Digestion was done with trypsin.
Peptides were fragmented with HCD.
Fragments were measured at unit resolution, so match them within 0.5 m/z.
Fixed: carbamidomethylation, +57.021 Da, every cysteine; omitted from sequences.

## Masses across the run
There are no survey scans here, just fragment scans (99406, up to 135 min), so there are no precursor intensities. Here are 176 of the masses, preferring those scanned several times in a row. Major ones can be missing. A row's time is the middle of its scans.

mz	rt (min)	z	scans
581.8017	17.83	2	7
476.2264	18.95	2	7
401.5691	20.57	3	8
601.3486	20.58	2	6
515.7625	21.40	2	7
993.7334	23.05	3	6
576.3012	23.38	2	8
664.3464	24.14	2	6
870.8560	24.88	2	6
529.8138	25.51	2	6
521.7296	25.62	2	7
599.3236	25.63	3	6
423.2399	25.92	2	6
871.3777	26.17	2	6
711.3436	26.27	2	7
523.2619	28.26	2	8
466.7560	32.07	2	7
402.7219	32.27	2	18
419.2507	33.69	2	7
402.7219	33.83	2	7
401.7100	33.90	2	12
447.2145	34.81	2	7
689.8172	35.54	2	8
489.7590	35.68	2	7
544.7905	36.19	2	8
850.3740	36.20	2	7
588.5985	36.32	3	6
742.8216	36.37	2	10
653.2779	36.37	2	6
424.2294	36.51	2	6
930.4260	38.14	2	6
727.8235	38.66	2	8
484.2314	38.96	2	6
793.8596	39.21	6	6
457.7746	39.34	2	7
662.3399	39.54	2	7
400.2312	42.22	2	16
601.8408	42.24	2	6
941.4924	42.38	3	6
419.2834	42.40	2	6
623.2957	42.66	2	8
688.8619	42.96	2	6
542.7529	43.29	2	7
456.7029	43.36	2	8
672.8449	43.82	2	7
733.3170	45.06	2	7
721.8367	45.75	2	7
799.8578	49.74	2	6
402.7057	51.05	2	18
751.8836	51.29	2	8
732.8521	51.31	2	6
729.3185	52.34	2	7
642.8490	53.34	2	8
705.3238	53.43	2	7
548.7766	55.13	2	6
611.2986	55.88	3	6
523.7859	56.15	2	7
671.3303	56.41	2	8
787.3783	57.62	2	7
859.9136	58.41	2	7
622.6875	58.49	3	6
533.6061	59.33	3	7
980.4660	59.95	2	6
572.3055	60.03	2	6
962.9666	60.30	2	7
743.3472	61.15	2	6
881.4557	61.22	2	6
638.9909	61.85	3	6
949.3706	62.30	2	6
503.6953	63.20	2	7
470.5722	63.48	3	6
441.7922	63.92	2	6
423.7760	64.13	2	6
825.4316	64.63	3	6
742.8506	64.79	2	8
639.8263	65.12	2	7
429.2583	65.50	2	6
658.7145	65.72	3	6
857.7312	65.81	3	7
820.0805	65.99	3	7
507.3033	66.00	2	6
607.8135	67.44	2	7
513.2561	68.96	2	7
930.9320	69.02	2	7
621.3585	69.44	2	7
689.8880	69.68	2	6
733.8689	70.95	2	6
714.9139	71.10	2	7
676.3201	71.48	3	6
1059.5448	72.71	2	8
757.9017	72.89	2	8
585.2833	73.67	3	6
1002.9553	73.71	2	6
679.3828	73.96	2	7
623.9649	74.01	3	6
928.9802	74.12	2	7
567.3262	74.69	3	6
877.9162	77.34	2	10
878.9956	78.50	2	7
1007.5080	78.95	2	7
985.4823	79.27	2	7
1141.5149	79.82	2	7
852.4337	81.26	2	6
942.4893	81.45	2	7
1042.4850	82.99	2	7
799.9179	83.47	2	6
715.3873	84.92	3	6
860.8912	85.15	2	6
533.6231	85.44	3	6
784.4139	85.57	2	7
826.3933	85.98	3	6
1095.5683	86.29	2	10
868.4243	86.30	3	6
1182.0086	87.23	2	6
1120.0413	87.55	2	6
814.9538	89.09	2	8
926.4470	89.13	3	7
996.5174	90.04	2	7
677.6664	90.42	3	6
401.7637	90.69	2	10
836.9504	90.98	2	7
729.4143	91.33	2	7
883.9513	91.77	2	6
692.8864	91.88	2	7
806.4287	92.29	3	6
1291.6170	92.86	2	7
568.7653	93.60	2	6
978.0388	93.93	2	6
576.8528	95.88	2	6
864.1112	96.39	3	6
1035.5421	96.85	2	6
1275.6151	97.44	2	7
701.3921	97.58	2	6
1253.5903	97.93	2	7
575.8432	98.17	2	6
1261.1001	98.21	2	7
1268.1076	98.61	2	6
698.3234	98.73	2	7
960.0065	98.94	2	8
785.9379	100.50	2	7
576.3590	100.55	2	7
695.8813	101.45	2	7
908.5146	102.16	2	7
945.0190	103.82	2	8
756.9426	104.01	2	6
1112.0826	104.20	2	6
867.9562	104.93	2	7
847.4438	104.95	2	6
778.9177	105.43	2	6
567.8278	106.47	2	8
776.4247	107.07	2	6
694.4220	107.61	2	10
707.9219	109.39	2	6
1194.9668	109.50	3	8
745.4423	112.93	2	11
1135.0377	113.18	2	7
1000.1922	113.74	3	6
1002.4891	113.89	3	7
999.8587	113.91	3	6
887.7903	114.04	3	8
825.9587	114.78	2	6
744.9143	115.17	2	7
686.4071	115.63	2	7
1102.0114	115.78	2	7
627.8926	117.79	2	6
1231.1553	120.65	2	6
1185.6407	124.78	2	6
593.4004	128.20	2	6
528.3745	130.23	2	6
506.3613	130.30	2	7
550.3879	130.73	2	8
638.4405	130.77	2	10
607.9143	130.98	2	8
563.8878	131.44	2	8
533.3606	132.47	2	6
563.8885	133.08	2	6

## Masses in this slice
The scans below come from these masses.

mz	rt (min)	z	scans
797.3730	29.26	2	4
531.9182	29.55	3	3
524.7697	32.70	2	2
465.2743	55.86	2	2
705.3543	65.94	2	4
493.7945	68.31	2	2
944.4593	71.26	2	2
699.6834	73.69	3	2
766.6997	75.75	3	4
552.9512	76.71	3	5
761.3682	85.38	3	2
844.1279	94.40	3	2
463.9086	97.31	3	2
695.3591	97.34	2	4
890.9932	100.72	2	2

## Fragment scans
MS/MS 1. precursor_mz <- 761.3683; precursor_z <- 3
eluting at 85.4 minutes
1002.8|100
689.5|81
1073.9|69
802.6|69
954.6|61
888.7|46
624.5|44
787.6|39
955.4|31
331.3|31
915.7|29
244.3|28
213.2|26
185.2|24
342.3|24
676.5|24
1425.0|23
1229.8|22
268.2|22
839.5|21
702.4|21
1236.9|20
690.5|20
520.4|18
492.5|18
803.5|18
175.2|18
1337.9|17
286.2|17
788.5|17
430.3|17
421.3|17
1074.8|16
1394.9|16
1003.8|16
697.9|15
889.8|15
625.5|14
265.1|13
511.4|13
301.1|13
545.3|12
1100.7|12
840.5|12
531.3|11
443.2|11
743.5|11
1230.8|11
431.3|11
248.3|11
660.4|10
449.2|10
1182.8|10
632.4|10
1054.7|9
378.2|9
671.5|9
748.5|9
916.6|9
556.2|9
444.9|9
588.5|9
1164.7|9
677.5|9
Proposed sequence: KGDPLLYTPDEVDYMDVSPK (confidence 0.99)
Peak assignments: y2 (244.3), b3 (301.1), y3 (331.3), y4 (430.3), b8++ (444.9), b5 (511.4), y5 (545.3), b6 (624.5), b6 iso1 (625.5), y6 (676.5), y6 iso1 (677.5), y12++ (697.9), y13++ (748.5), b7 (787.6), b7 iso1 (788.5), y7 (839.5), y7 iso1 (840.5), b8 (888.7), b8 iso1 (889.8), y8 (954.6), y8 iso1 (955.4), b10 (1100.7), y10 (1182.8), b11 (1229.8), b11 iso1 (1230.8)

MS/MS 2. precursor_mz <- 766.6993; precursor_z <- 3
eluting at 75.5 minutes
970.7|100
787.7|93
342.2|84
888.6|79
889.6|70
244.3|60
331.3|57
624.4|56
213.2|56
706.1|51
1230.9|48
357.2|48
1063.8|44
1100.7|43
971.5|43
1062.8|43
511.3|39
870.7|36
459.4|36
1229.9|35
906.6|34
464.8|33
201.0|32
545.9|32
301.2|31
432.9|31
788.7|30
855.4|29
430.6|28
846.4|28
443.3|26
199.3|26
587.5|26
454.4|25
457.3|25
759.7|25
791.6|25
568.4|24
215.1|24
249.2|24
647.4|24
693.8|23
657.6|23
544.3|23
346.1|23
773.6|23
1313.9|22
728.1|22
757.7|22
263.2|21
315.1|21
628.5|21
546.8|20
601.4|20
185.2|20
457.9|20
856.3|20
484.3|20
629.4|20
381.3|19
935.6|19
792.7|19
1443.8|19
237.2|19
Against scan 1, the neutral mass is about 15.99 Da heavier. Shared peaks include that scan's b5, b6, b7, b8, b10, y2, y3 and y4. Shifted by that mass, divided by the ion's charge: that scan's y7 to 855.4, y8 to 970.7, y12++ to 706.1.
Proposed sequence: KGDPLLYTPDEVDYM(+15.99)DVSPK (confidence 0.99)
Peak assignments: y2 (244.3), b3 (301.2), y3 (331.3), b4-NH3 (381.3), y4 (430.6), b5 (511.3), b6 (624.4), y11++ (657.6), y12++ (706.1), a7 (759.7), b7 (787.7), b7 iso1 (788.7), y7 (855.4), y7 iso1 (856.3), b8-H2O (870.7), b8 (888.6), y8 (970.7), b10 (1100.7), y11 (1313.9), b13 (1443.8)

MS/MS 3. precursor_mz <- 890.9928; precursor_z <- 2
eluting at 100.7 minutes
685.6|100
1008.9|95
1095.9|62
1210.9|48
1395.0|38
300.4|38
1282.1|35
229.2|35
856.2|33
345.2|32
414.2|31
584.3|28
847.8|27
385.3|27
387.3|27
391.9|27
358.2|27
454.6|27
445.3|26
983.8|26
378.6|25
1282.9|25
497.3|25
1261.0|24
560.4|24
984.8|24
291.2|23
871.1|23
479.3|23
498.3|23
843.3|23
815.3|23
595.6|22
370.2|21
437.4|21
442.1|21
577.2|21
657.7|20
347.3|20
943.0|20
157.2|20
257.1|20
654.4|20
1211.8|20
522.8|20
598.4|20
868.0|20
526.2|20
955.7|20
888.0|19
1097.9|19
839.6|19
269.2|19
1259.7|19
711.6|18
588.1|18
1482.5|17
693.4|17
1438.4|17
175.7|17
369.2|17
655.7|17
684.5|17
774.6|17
Proposed sequence: DALSLADSPLLPAGTAIR (confidence 0.99)
Peak assignments: b3 (300.4), b4 (387.3), y7 (685.6), b10 (983.8), y10 (1008.9), y11 (1095.9), y12 (1210.9), y12 iso1 (1211.8), y13 (1282.1), y13 iso1 (1282.9), y14 (1395.0)

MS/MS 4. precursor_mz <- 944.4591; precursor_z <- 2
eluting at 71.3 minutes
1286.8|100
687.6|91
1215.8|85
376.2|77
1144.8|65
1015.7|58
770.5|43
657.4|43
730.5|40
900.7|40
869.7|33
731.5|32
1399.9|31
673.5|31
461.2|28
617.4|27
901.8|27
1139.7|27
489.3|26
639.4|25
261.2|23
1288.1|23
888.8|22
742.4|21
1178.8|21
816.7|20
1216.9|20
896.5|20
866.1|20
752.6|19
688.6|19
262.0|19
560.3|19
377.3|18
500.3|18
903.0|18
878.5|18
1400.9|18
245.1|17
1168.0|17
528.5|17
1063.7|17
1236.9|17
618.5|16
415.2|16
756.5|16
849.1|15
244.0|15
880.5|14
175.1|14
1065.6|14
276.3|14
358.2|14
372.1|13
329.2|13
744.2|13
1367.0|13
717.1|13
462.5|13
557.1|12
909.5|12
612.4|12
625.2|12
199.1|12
Proposed sequence: MEDILAAEAQEPQSVTR (confidence 0.99)
Peak assignments: b2 (261.2), y2 (276.3), b3-H2O (358.2), b3 (376.2), b3 iso1 (377.3), y4 (462.5), b4 (489.3), b6 (673.5), y6 (687.6), y6 iso1 (688.6), y7 (816.7), y9 (1015.7), y10 (1144.8), y11 (1215.8), y11 iso1 (1216.9), y12 (1286.8), y13 (1399.9), y13 iso1 (1400.9)

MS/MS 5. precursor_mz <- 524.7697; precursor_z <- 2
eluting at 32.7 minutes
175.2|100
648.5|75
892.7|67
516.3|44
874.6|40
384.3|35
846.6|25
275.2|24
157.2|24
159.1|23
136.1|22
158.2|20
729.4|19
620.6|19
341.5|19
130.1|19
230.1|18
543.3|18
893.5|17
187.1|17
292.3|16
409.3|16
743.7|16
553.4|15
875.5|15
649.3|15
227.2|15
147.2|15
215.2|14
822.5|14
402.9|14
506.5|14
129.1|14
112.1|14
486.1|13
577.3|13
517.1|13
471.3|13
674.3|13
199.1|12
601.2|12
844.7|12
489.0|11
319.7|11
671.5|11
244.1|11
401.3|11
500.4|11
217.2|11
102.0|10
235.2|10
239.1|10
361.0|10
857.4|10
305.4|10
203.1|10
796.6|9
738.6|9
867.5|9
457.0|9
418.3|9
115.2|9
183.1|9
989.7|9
Proposed sequence: RYWAAPER (confidence 0.99)
Peak assignments: a1 (129.1), imm Y (136.1), y1-H2O (157.2), imm W (159.1), y1 (175.2), a2 (292.3), y3-NH3 (384.3), y3 (401.3), y5 (543.3), b4 (577.3), b5 (648.5), b5 iso1 (649.3), y6 (729.4), b7 (874.6), b7 iso1 (875.5), y7 (892.7), y7 iso1 (893.5)

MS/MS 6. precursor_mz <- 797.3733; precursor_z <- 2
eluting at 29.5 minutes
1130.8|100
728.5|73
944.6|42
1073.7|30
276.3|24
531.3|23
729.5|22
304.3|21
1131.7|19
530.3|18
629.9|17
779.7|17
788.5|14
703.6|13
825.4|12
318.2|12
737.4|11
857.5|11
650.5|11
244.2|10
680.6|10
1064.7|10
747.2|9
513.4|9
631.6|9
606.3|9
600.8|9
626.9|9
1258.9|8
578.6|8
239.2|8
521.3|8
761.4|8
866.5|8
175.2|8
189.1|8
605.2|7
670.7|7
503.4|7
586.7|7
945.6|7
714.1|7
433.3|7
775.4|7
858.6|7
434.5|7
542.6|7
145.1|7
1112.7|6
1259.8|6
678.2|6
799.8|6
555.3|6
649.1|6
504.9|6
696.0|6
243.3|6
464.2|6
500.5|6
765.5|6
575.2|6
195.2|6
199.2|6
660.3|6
Proposed sequence: TSFKGESEPTPEER (confidence 0.99)
Peak assignments: y1 (175.2), b2 (189.1), y2 (304.3), b3-H2O (318.2), y3 (433.3), b4 (464.2), b5-H2O (503.4), y4-NH3 (513.4), b5 (521.3), y4 (530.3), y11++ (629.9), y5 (631.6), b6 (650.5), y12++ (703.6), y6 (728.5), y6 iso1 (729.5), b7 (737.4), y13++ (747.2), prec-H2O++ (788.5), y7 (857.5), y7 iso1 (858.6), b8 (866.5), y8 (944.6), b10 (1064.7), y9 (1073.7), y10-H2O (1112.7), y10 (1130.8), y10 iso1 (1131.7), y11 (1258.9), y11 iso1 (1259.8)

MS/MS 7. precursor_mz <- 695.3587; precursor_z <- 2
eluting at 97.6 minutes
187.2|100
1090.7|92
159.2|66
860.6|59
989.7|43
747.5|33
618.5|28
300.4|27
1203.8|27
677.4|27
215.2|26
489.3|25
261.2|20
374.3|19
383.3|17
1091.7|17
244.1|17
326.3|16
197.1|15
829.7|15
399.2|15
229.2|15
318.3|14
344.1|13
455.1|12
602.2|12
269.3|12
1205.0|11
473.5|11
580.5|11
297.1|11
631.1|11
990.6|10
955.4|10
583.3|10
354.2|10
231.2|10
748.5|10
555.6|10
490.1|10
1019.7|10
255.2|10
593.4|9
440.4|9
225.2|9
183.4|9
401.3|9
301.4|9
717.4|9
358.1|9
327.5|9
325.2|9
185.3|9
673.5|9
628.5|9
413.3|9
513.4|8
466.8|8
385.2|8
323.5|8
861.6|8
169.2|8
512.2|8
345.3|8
Proposed sequence: SVITELEEDINK (confidence 0.99)
Peak assignments: a2 (159.2), b2-H2O (169.2), b2 (187.2), y2 (261.2), b3 (300.4), y3 (374.3), b4-H2O (383.3), b4 (401.3), y4 (489.3), b5-H2O (512.2), y5 (618.5), y6 (747.5), y6 iso1 (748.5), y7 (860.6), y7 iso1 (861.6), y8 (989.7), y8 iso1 (990.6), y9 (1090.7), y9 iso1 (1091.7), y10 (1203.8), y10 iso1 (1205.0)

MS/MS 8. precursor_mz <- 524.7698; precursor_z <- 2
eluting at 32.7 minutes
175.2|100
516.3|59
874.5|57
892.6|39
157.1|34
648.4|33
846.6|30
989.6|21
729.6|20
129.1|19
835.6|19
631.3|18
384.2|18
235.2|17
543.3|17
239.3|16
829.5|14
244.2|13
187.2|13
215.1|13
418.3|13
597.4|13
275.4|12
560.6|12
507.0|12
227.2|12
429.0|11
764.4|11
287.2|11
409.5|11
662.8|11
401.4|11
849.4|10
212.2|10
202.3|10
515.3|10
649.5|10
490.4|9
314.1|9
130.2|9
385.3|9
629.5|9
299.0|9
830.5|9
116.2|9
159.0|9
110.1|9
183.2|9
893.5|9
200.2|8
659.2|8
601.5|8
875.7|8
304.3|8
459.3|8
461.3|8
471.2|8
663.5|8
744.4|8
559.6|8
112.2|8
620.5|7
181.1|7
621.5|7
The same precursor as scan 5 and at about the same time. The peaks in common include that scan's b5, b7, y1, y3, y5, y6 and y7.
Proposed sequence: RYWAAPER (confidence 0.99)
Peak assignments: a1 (129.1), y1-H2O (157.1), imm W (159.0), y1 (175.2), y2-NH3 (287.2), y2 (304.3), y3 (401.4), y5 (543.3), b4-H2O (559.6), a5 (620.5), b5-NH3 (631.3), b5 (648.4), b5 iso1 (649.5), y6 (729.6), b7 (874.5), b7 iso1 (875.7), y7 (892.6), y7 iso1 (893.5)

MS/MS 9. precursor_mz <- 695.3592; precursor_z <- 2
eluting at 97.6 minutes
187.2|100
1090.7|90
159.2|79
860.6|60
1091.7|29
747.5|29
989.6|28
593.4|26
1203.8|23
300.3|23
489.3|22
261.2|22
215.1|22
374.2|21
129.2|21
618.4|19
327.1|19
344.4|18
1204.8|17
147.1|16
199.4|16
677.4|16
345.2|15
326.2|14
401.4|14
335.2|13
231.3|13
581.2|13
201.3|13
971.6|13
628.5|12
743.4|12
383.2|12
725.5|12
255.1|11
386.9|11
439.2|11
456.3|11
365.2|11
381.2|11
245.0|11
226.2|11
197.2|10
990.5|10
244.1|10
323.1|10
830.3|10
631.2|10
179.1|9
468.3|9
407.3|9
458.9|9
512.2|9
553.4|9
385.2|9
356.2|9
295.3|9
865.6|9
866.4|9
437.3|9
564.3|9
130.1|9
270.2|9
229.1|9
The same precursor as scan 7 and at about the same time. The peaks in common include that scan's y2, y4, y5, y6, y7, y8, y9 and y10.
Proposed sequence: SVITELEEDINK (confidence 0.99)
Peak assignments: y1-H2O (129.2), y1 (147.1), a2 (159.2), b2 (187.2), y2 (261.2), b3 (300.3), y3 or y6++ (374.2), b4-H2O (383.2), b4 (401.4), y4 (489.3), y5 (618.4), y6 (747.5), y7 (860.6), y8-H2O (971.6), y8 (989.6), y8 iso1 (990.5), y9 (1090.7), y9 iso1 (1091.7), y10 (1203.8), y10 iso1 (1204.8)

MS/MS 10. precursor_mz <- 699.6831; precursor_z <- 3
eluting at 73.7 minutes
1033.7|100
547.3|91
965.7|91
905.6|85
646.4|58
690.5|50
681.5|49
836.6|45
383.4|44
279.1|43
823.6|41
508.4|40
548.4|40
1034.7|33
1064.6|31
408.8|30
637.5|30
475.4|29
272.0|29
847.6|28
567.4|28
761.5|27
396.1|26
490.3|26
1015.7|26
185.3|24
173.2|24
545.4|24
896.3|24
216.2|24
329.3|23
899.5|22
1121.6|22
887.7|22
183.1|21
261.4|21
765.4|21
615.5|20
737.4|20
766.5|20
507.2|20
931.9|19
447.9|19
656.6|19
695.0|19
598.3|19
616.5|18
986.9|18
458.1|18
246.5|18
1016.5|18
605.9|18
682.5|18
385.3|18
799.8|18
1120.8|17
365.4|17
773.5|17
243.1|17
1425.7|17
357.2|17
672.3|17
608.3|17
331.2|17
Proposed sequence: AHSVLEQAEVGAGSDVGPFAR (confidence 0.99)
Peak assignments: b7++ (383.4), y4 (490.3), b5 (508.4), y5 (547.3), y5 iso1 (548.4), b6 (637.5), y6 (646.4), y7 (761.5), b7 (765.4), b8 (836.6), y9 (905.6), b9 (965.7), y11 (1033.7), y11 iso1 (1034.7), b10 (1064.6), b11 (1121.6)

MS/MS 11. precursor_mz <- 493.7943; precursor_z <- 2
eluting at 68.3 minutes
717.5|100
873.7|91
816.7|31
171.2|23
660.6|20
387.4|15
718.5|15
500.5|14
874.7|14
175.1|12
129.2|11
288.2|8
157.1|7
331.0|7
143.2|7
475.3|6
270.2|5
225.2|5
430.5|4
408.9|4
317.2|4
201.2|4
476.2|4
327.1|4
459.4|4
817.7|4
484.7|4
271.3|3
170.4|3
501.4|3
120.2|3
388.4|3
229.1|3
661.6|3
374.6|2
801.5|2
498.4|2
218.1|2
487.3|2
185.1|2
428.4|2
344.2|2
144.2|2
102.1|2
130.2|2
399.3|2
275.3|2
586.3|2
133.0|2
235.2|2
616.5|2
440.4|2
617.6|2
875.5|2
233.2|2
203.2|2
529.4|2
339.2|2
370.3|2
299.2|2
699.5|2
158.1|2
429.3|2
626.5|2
Proposed sequence: IGVGCIVLR (confidence 0.99)
Peak assignments: a2 (143.2), y1-H2O (157.1), b2 (171.2), y1 (175.1), y2 (288.2), y3 (387.4), y3 iso1 (388.4), y7++ (408.9), b5 (487.3), y4 (500.5), y4 iso1 (501.4), y5 (660.6), y5 iso1 (661.6), y6 (717.5), y6 iso1 (718.5), y7 (816.7), y7 iso1 (817.7), y8 (873.7), y8 iso1 (874.7)

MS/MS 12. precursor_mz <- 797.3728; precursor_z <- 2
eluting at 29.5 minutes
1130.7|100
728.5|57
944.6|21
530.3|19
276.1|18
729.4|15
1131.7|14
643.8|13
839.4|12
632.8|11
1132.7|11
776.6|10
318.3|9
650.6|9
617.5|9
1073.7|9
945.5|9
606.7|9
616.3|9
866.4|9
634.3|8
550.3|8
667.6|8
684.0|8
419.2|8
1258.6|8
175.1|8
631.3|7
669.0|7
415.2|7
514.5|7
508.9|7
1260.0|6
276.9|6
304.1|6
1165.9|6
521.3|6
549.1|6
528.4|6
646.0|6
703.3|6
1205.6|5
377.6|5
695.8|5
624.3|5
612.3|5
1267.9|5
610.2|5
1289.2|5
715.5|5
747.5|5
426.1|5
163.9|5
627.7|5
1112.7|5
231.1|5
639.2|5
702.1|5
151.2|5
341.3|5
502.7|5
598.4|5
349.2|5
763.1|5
The same precursor as scan 6 and at about the same time. Recurring here: scan 6's y2, y4, y5, y6, y8, y9, y10 and y11.
Proposed sequence: TSFKGESEPTPEER (confidence 0.99)
Peak assignments: y1 (175.1), y2 (304.1), b3-H2O (318.3), y3-H2O (415.2), b5 (521.3), y4 (530.3), y5 (631.3), b6 (650.6), y6 (728.5), y6 iso1 (729.4), y7-H2O (839.4), b8 (866.4), y8 (944.6), y9 (1073.7), y10-H2O (1112.7), y10 (1130.7), y10 iso1 (1131.7), y11 (1258.6)

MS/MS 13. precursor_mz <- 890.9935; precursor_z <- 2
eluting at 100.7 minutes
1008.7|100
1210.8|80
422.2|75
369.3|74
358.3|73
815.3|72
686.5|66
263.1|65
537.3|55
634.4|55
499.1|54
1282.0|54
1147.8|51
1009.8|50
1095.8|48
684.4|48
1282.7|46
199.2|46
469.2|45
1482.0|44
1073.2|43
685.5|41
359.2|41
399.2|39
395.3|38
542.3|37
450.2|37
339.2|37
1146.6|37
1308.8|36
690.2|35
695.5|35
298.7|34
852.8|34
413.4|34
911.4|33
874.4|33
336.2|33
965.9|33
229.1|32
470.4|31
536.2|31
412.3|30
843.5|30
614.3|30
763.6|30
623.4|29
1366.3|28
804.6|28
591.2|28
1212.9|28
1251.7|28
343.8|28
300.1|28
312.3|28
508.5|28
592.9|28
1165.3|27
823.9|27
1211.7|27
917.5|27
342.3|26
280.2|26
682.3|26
Same precursor as scan 3 and at about the same time. The peaks in common include scan 3's b3, y10, y11, y12 and y13.
Proposed sequence: DALSLADSPLLPAGTAIR (confidence 0.90)
Peak assignments: b3 (300.1), y3-NH3 (342.3), b4-H2O (369.3), b7 (686.5), y9 (911.4), y10 (1008.7), y10 iso1 (1009.8), y11 (1095.8), y12 (1210.8), y12 iso1 (1211.7), y13 (1282.0), y15 (1482.0)

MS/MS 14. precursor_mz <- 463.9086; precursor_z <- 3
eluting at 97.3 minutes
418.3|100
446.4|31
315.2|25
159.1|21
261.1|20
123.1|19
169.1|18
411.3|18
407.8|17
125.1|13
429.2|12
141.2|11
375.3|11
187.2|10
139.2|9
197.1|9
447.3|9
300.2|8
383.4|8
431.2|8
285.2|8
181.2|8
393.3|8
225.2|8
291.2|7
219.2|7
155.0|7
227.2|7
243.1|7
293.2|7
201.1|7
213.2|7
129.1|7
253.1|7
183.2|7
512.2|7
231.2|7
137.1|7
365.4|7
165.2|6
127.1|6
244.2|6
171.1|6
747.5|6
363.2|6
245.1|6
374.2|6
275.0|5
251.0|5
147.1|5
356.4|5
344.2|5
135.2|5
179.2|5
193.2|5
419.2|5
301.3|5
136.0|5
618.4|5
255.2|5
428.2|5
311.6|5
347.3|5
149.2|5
The same neutral mass as scan 9, at another charge and at about the same time. Recurring here: that scan's b2, b3, y1, y2 and y5.
Proposed sequence: SVITELEEDINK (confidence 0.99)
Peak assignments: y1 (147.1), a2 (159.1), b2-H2O (169.1), b2 (187.2), y2 (261.1), b3 (300.2), b4-H2O (383.4), y7++ (431.2), y5 (618.4)

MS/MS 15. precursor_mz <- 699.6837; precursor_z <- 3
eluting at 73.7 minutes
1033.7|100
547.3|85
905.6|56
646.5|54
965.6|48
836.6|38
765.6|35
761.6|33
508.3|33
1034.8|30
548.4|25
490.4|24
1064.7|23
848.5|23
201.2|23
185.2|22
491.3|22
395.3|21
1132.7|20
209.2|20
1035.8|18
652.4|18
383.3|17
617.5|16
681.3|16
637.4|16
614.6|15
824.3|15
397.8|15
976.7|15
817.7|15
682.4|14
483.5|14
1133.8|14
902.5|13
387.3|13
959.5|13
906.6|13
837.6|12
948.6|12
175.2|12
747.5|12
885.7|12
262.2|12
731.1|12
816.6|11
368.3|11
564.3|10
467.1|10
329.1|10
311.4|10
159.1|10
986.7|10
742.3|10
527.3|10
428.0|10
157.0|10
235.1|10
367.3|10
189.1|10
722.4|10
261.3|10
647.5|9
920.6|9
Same precursor as scan 10 and at about the same time. The peaks in common include that scan's b9, b10, y4, y5, y6, y7, y9 and y11.
Proposed sequence: AHSVLEQAEVGAGSDVGPFAR (confidence 0.99)
Peak assignments: y1 (175.2), b2 (209.2), a4 (367.3), b7++ (383.3), b4 (395.3), b9++ (483.5), y4 (490.4), b5 or y11-H2O++ (508.3), y5 (547.3), y5 iso1 (548.4), b6 (637.4), y6 (646.5), y6 iso1 (647.5), y15++ (731.1), b7-H2O (747.5), y7 (761.6), b7 (765.6), b8 (836.6), b8 iso1 (837.6), y8 (848.5), y9 (905.6), y9 iso1 (906.6), b9-NH3 (948.6), b9 (965.6), y10 (976.7), y11 (1033.7), y11 iso1 (1034.8), b10 (1064.7), y12 (1132.7), y12 iso1 (1133.8)

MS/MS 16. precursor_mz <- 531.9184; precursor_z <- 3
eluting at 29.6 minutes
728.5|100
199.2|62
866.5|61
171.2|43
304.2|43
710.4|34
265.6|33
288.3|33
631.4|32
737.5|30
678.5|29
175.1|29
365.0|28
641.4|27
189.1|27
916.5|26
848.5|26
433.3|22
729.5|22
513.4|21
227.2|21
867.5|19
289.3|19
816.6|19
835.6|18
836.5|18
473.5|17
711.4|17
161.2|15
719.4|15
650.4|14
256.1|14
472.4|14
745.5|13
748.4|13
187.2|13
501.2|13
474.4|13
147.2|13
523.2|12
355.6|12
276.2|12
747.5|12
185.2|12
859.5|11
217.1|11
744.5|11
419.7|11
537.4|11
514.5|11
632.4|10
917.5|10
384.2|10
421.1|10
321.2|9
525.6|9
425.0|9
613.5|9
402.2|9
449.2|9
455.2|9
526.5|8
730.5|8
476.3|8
The same neutral mass as scan 6, in a different charge state and at about the same time. The peaks in common include scan 6's b6, b7, b8, y1, y2, y3, y5 and y6.
Proposed sequence: TSFKGESEPTPEER (confidence 0.99)
Peak assignments: a2 (161.2), b2-H2O (171.2), y1 (175.1), b2 (189.1), y2 (304.2), y3 (433.3), y9++ (537.4), y5 (631.4), b6 (650.4), b13++ (710.4), b7-H2O (719.4), y6 (728.5), y6 iso1 (729.5), b7 (737.5), b8-H2O (848.5), b8 (866.5), b8 iso1 (867.5)

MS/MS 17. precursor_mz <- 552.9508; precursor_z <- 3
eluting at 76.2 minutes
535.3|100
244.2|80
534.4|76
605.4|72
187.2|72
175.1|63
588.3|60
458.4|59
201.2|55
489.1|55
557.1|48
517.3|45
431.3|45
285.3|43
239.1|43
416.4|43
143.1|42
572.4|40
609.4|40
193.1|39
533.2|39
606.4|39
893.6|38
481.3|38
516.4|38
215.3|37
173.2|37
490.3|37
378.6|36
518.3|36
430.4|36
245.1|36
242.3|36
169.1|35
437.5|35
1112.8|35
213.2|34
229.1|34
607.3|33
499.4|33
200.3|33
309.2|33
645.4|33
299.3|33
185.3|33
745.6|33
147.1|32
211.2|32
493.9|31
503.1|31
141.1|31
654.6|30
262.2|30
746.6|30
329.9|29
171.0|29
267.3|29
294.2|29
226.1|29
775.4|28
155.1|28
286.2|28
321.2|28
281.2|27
Proposed sequence: ADFNPPLAGETLHFK (confidence 0.99)
Peak assignments: y1 (147.1), y2 (294.2), b7++ (378.6), y7++ (416.4), y3 (431.3), y10++ or b11++ (557.1), y11++ (605.4), y5 (645.4), y10 (1112.8)

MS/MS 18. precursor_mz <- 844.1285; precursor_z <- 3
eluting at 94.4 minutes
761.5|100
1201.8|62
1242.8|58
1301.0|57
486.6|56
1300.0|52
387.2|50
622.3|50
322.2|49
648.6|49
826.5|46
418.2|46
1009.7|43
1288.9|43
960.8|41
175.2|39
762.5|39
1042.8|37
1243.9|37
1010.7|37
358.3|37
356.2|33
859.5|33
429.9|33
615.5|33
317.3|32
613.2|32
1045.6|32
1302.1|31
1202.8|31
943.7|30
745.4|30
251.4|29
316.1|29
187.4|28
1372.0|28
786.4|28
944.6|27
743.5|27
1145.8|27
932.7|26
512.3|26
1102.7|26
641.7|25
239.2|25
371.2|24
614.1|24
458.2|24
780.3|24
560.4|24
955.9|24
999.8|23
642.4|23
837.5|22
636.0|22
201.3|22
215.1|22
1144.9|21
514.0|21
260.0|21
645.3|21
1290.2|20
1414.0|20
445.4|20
Proposed sequence: LHAPNDLPLM(+15.99)LGPGQTQSLLTAVK (confidence 0.99)
Peak assignments: b2 (251.4), y3 (317.3), b3 (322.2), y4 (418.2), b8++ (429.9), b9++ (486.6), y12++ (622.3), b12-H2O++ (636.0), y13-H2O++ (641.7), b12++ (645.3), b6 (648.6), b7-H2O (743.5), b7 (761.5), b7 iso1 (762.5), b15++ (786.4), y8 (859.5), y9 (960.8), y19++ (999.8), y11 (1145.8), y12 (1242.8), y12 iso1 (1243.9), b12 (1288.9), y13 (1300.0)

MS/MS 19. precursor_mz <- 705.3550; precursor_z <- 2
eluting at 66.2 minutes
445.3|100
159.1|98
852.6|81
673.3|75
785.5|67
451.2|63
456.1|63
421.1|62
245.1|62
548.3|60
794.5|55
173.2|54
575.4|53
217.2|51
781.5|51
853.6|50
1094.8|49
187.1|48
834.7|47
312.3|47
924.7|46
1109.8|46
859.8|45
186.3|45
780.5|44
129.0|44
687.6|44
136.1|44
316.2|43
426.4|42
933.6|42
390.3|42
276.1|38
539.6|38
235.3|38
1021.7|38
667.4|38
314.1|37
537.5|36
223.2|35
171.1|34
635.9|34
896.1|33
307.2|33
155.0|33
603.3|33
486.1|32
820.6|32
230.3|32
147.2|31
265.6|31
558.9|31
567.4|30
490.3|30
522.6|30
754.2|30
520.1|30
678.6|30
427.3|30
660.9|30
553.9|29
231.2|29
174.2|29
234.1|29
Proposed sequence: unknown

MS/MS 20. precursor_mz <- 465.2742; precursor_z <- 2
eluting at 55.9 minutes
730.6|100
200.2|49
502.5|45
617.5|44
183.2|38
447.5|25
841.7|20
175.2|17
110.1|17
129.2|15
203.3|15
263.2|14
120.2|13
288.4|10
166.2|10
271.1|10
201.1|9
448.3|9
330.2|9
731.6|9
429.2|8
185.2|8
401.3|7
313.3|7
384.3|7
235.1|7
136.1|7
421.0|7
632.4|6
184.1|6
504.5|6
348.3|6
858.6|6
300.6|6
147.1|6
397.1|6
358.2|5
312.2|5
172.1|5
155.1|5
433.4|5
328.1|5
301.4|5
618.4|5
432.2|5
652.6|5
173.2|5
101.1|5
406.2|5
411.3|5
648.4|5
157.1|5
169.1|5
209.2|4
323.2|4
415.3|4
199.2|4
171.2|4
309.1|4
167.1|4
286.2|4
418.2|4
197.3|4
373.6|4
Proposed sequence: AQLDTLIR (confidence 0.99)
Peak assignments: a2 (172.1), y1 (175.2), b2-NH3 (183.2), b2 (200.2), y2 (288.4), b3 (313.3), y3-NH3 (384.3), y3 (401.3), b4-NH3 (411.3), y4 (502.5), y5 (617.5), y5 iso1 (618.4), y6 (730.6), y6 iso1 (731.6), y7-NH3 (841.7), y7 (858.6)

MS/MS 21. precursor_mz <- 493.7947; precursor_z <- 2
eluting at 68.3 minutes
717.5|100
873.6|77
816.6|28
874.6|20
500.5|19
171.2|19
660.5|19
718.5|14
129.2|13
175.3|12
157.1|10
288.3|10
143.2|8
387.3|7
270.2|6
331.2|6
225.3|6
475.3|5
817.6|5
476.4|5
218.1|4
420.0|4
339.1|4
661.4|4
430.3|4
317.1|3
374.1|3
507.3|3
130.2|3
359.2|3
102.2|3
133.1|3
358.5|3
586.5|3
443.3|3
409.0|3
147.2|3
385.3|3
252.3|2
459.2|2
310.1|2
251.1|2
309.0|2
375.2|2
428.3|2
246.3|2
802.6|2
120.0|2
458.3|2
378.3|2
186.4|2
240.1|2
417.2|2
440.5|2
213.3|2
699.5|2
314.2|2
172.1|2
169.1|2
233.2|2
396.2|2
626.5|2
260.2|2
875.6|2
The same precursor as scan 11 and at about the same time. Shared peaks include scan 11's y1, y2, y3, y4, y5, y6, y7 and y8.
Proposed sequence: IGVGCIVLR (confidence 0.99)
Peak assignments: a2 (143.2), y1-H2O (157.1), b2 (171.2), y1 (175.3), b3-H2O (252.3), y2 (288.3), y3 (387.3), y4 (500.5), y5 (660.5), y5 iso1 (661.4), b7 (699.5), y6 (717.5), y6 iso1 (718.5), y7 (816.6), y7 iso1 (817.6), y8 (873.6), y8 iso1 (874.6)

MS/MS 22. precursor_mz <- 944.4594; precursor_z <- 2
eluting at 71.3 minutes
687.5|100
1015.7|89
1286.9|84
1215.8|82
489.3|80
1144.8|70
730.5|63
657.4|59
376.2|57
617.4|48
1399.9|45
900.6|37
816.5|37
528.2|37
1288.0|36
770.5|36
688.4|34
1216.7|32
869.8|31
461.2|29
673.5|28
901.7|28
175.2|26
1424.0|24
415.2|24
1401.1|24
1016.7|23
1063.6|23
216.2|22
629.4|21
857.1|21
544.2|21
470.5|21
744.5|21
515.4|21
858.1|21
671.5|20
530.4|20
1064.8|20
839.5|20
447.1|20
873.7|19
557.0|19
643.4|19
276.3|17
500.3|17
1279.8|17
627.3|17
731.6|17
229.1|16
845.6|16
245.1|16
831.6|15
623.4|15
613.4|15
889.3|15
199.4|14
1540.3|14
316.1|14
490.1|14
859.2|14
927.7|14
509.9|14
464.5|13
The same precursor as scan 4 and at about the same time. Recurring here: that scan's y2, y6, y7, y9, y10, y11, y12 and y13.
Proposed sequence: MEDILAAEAQEPQSVTR (confidence 0.99)
Peak assignments: y1 (175.2), y2 (276.3), b3 (376.2), a4 (461.2), b4 (489.3), b4 iso1 (490.1), b6 (673.5), y6 (687.5), y6 iso1 (688.4), b7 (744.5), y7 (816.5), a8 (845.6), b8 (873.7), y9 (1015.7), y9 iso1 (1016.7), y10 (1144.8), y11 (1215.8), y11 iso1 (1216.7), y12 (1286.9), y12 iso1 (1288.0), y13 (1399.9), y13 iso1 (1401.1)

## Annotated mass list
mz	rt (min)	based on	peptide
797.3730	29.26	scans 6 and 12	TSFKGESEPTPEER
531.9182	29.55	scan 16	TSFKGESEPTPEER
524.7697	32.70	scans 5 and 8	RYWAAPER
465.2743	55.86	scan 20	AQLDTLIR
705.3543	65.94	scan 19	unknown
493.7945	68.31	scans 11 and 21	IGVGCIVLR
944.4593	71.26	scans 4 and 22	MEDILAAEAQEPQSVTR
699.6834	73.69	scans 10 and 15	AHSVLEQAEVGAGSDVGPFAR
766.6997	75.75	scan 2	KGDPLLYTPDEVDYM(+15.99)DVSPK
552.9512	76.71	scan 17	ADFNPPLAGETLHFK
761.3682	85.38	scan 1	KGDPLLYTPDEVDYMDVSPK
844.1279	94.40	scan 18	LHAPNDLPLM(+15.99)LGPGQTQSLLTAVK
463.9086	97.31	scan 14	SVITELEEDINK
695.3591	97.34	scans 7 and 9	SVITELEEDINK
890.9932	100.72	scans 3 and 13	DALSLADSPLLPAGTAIR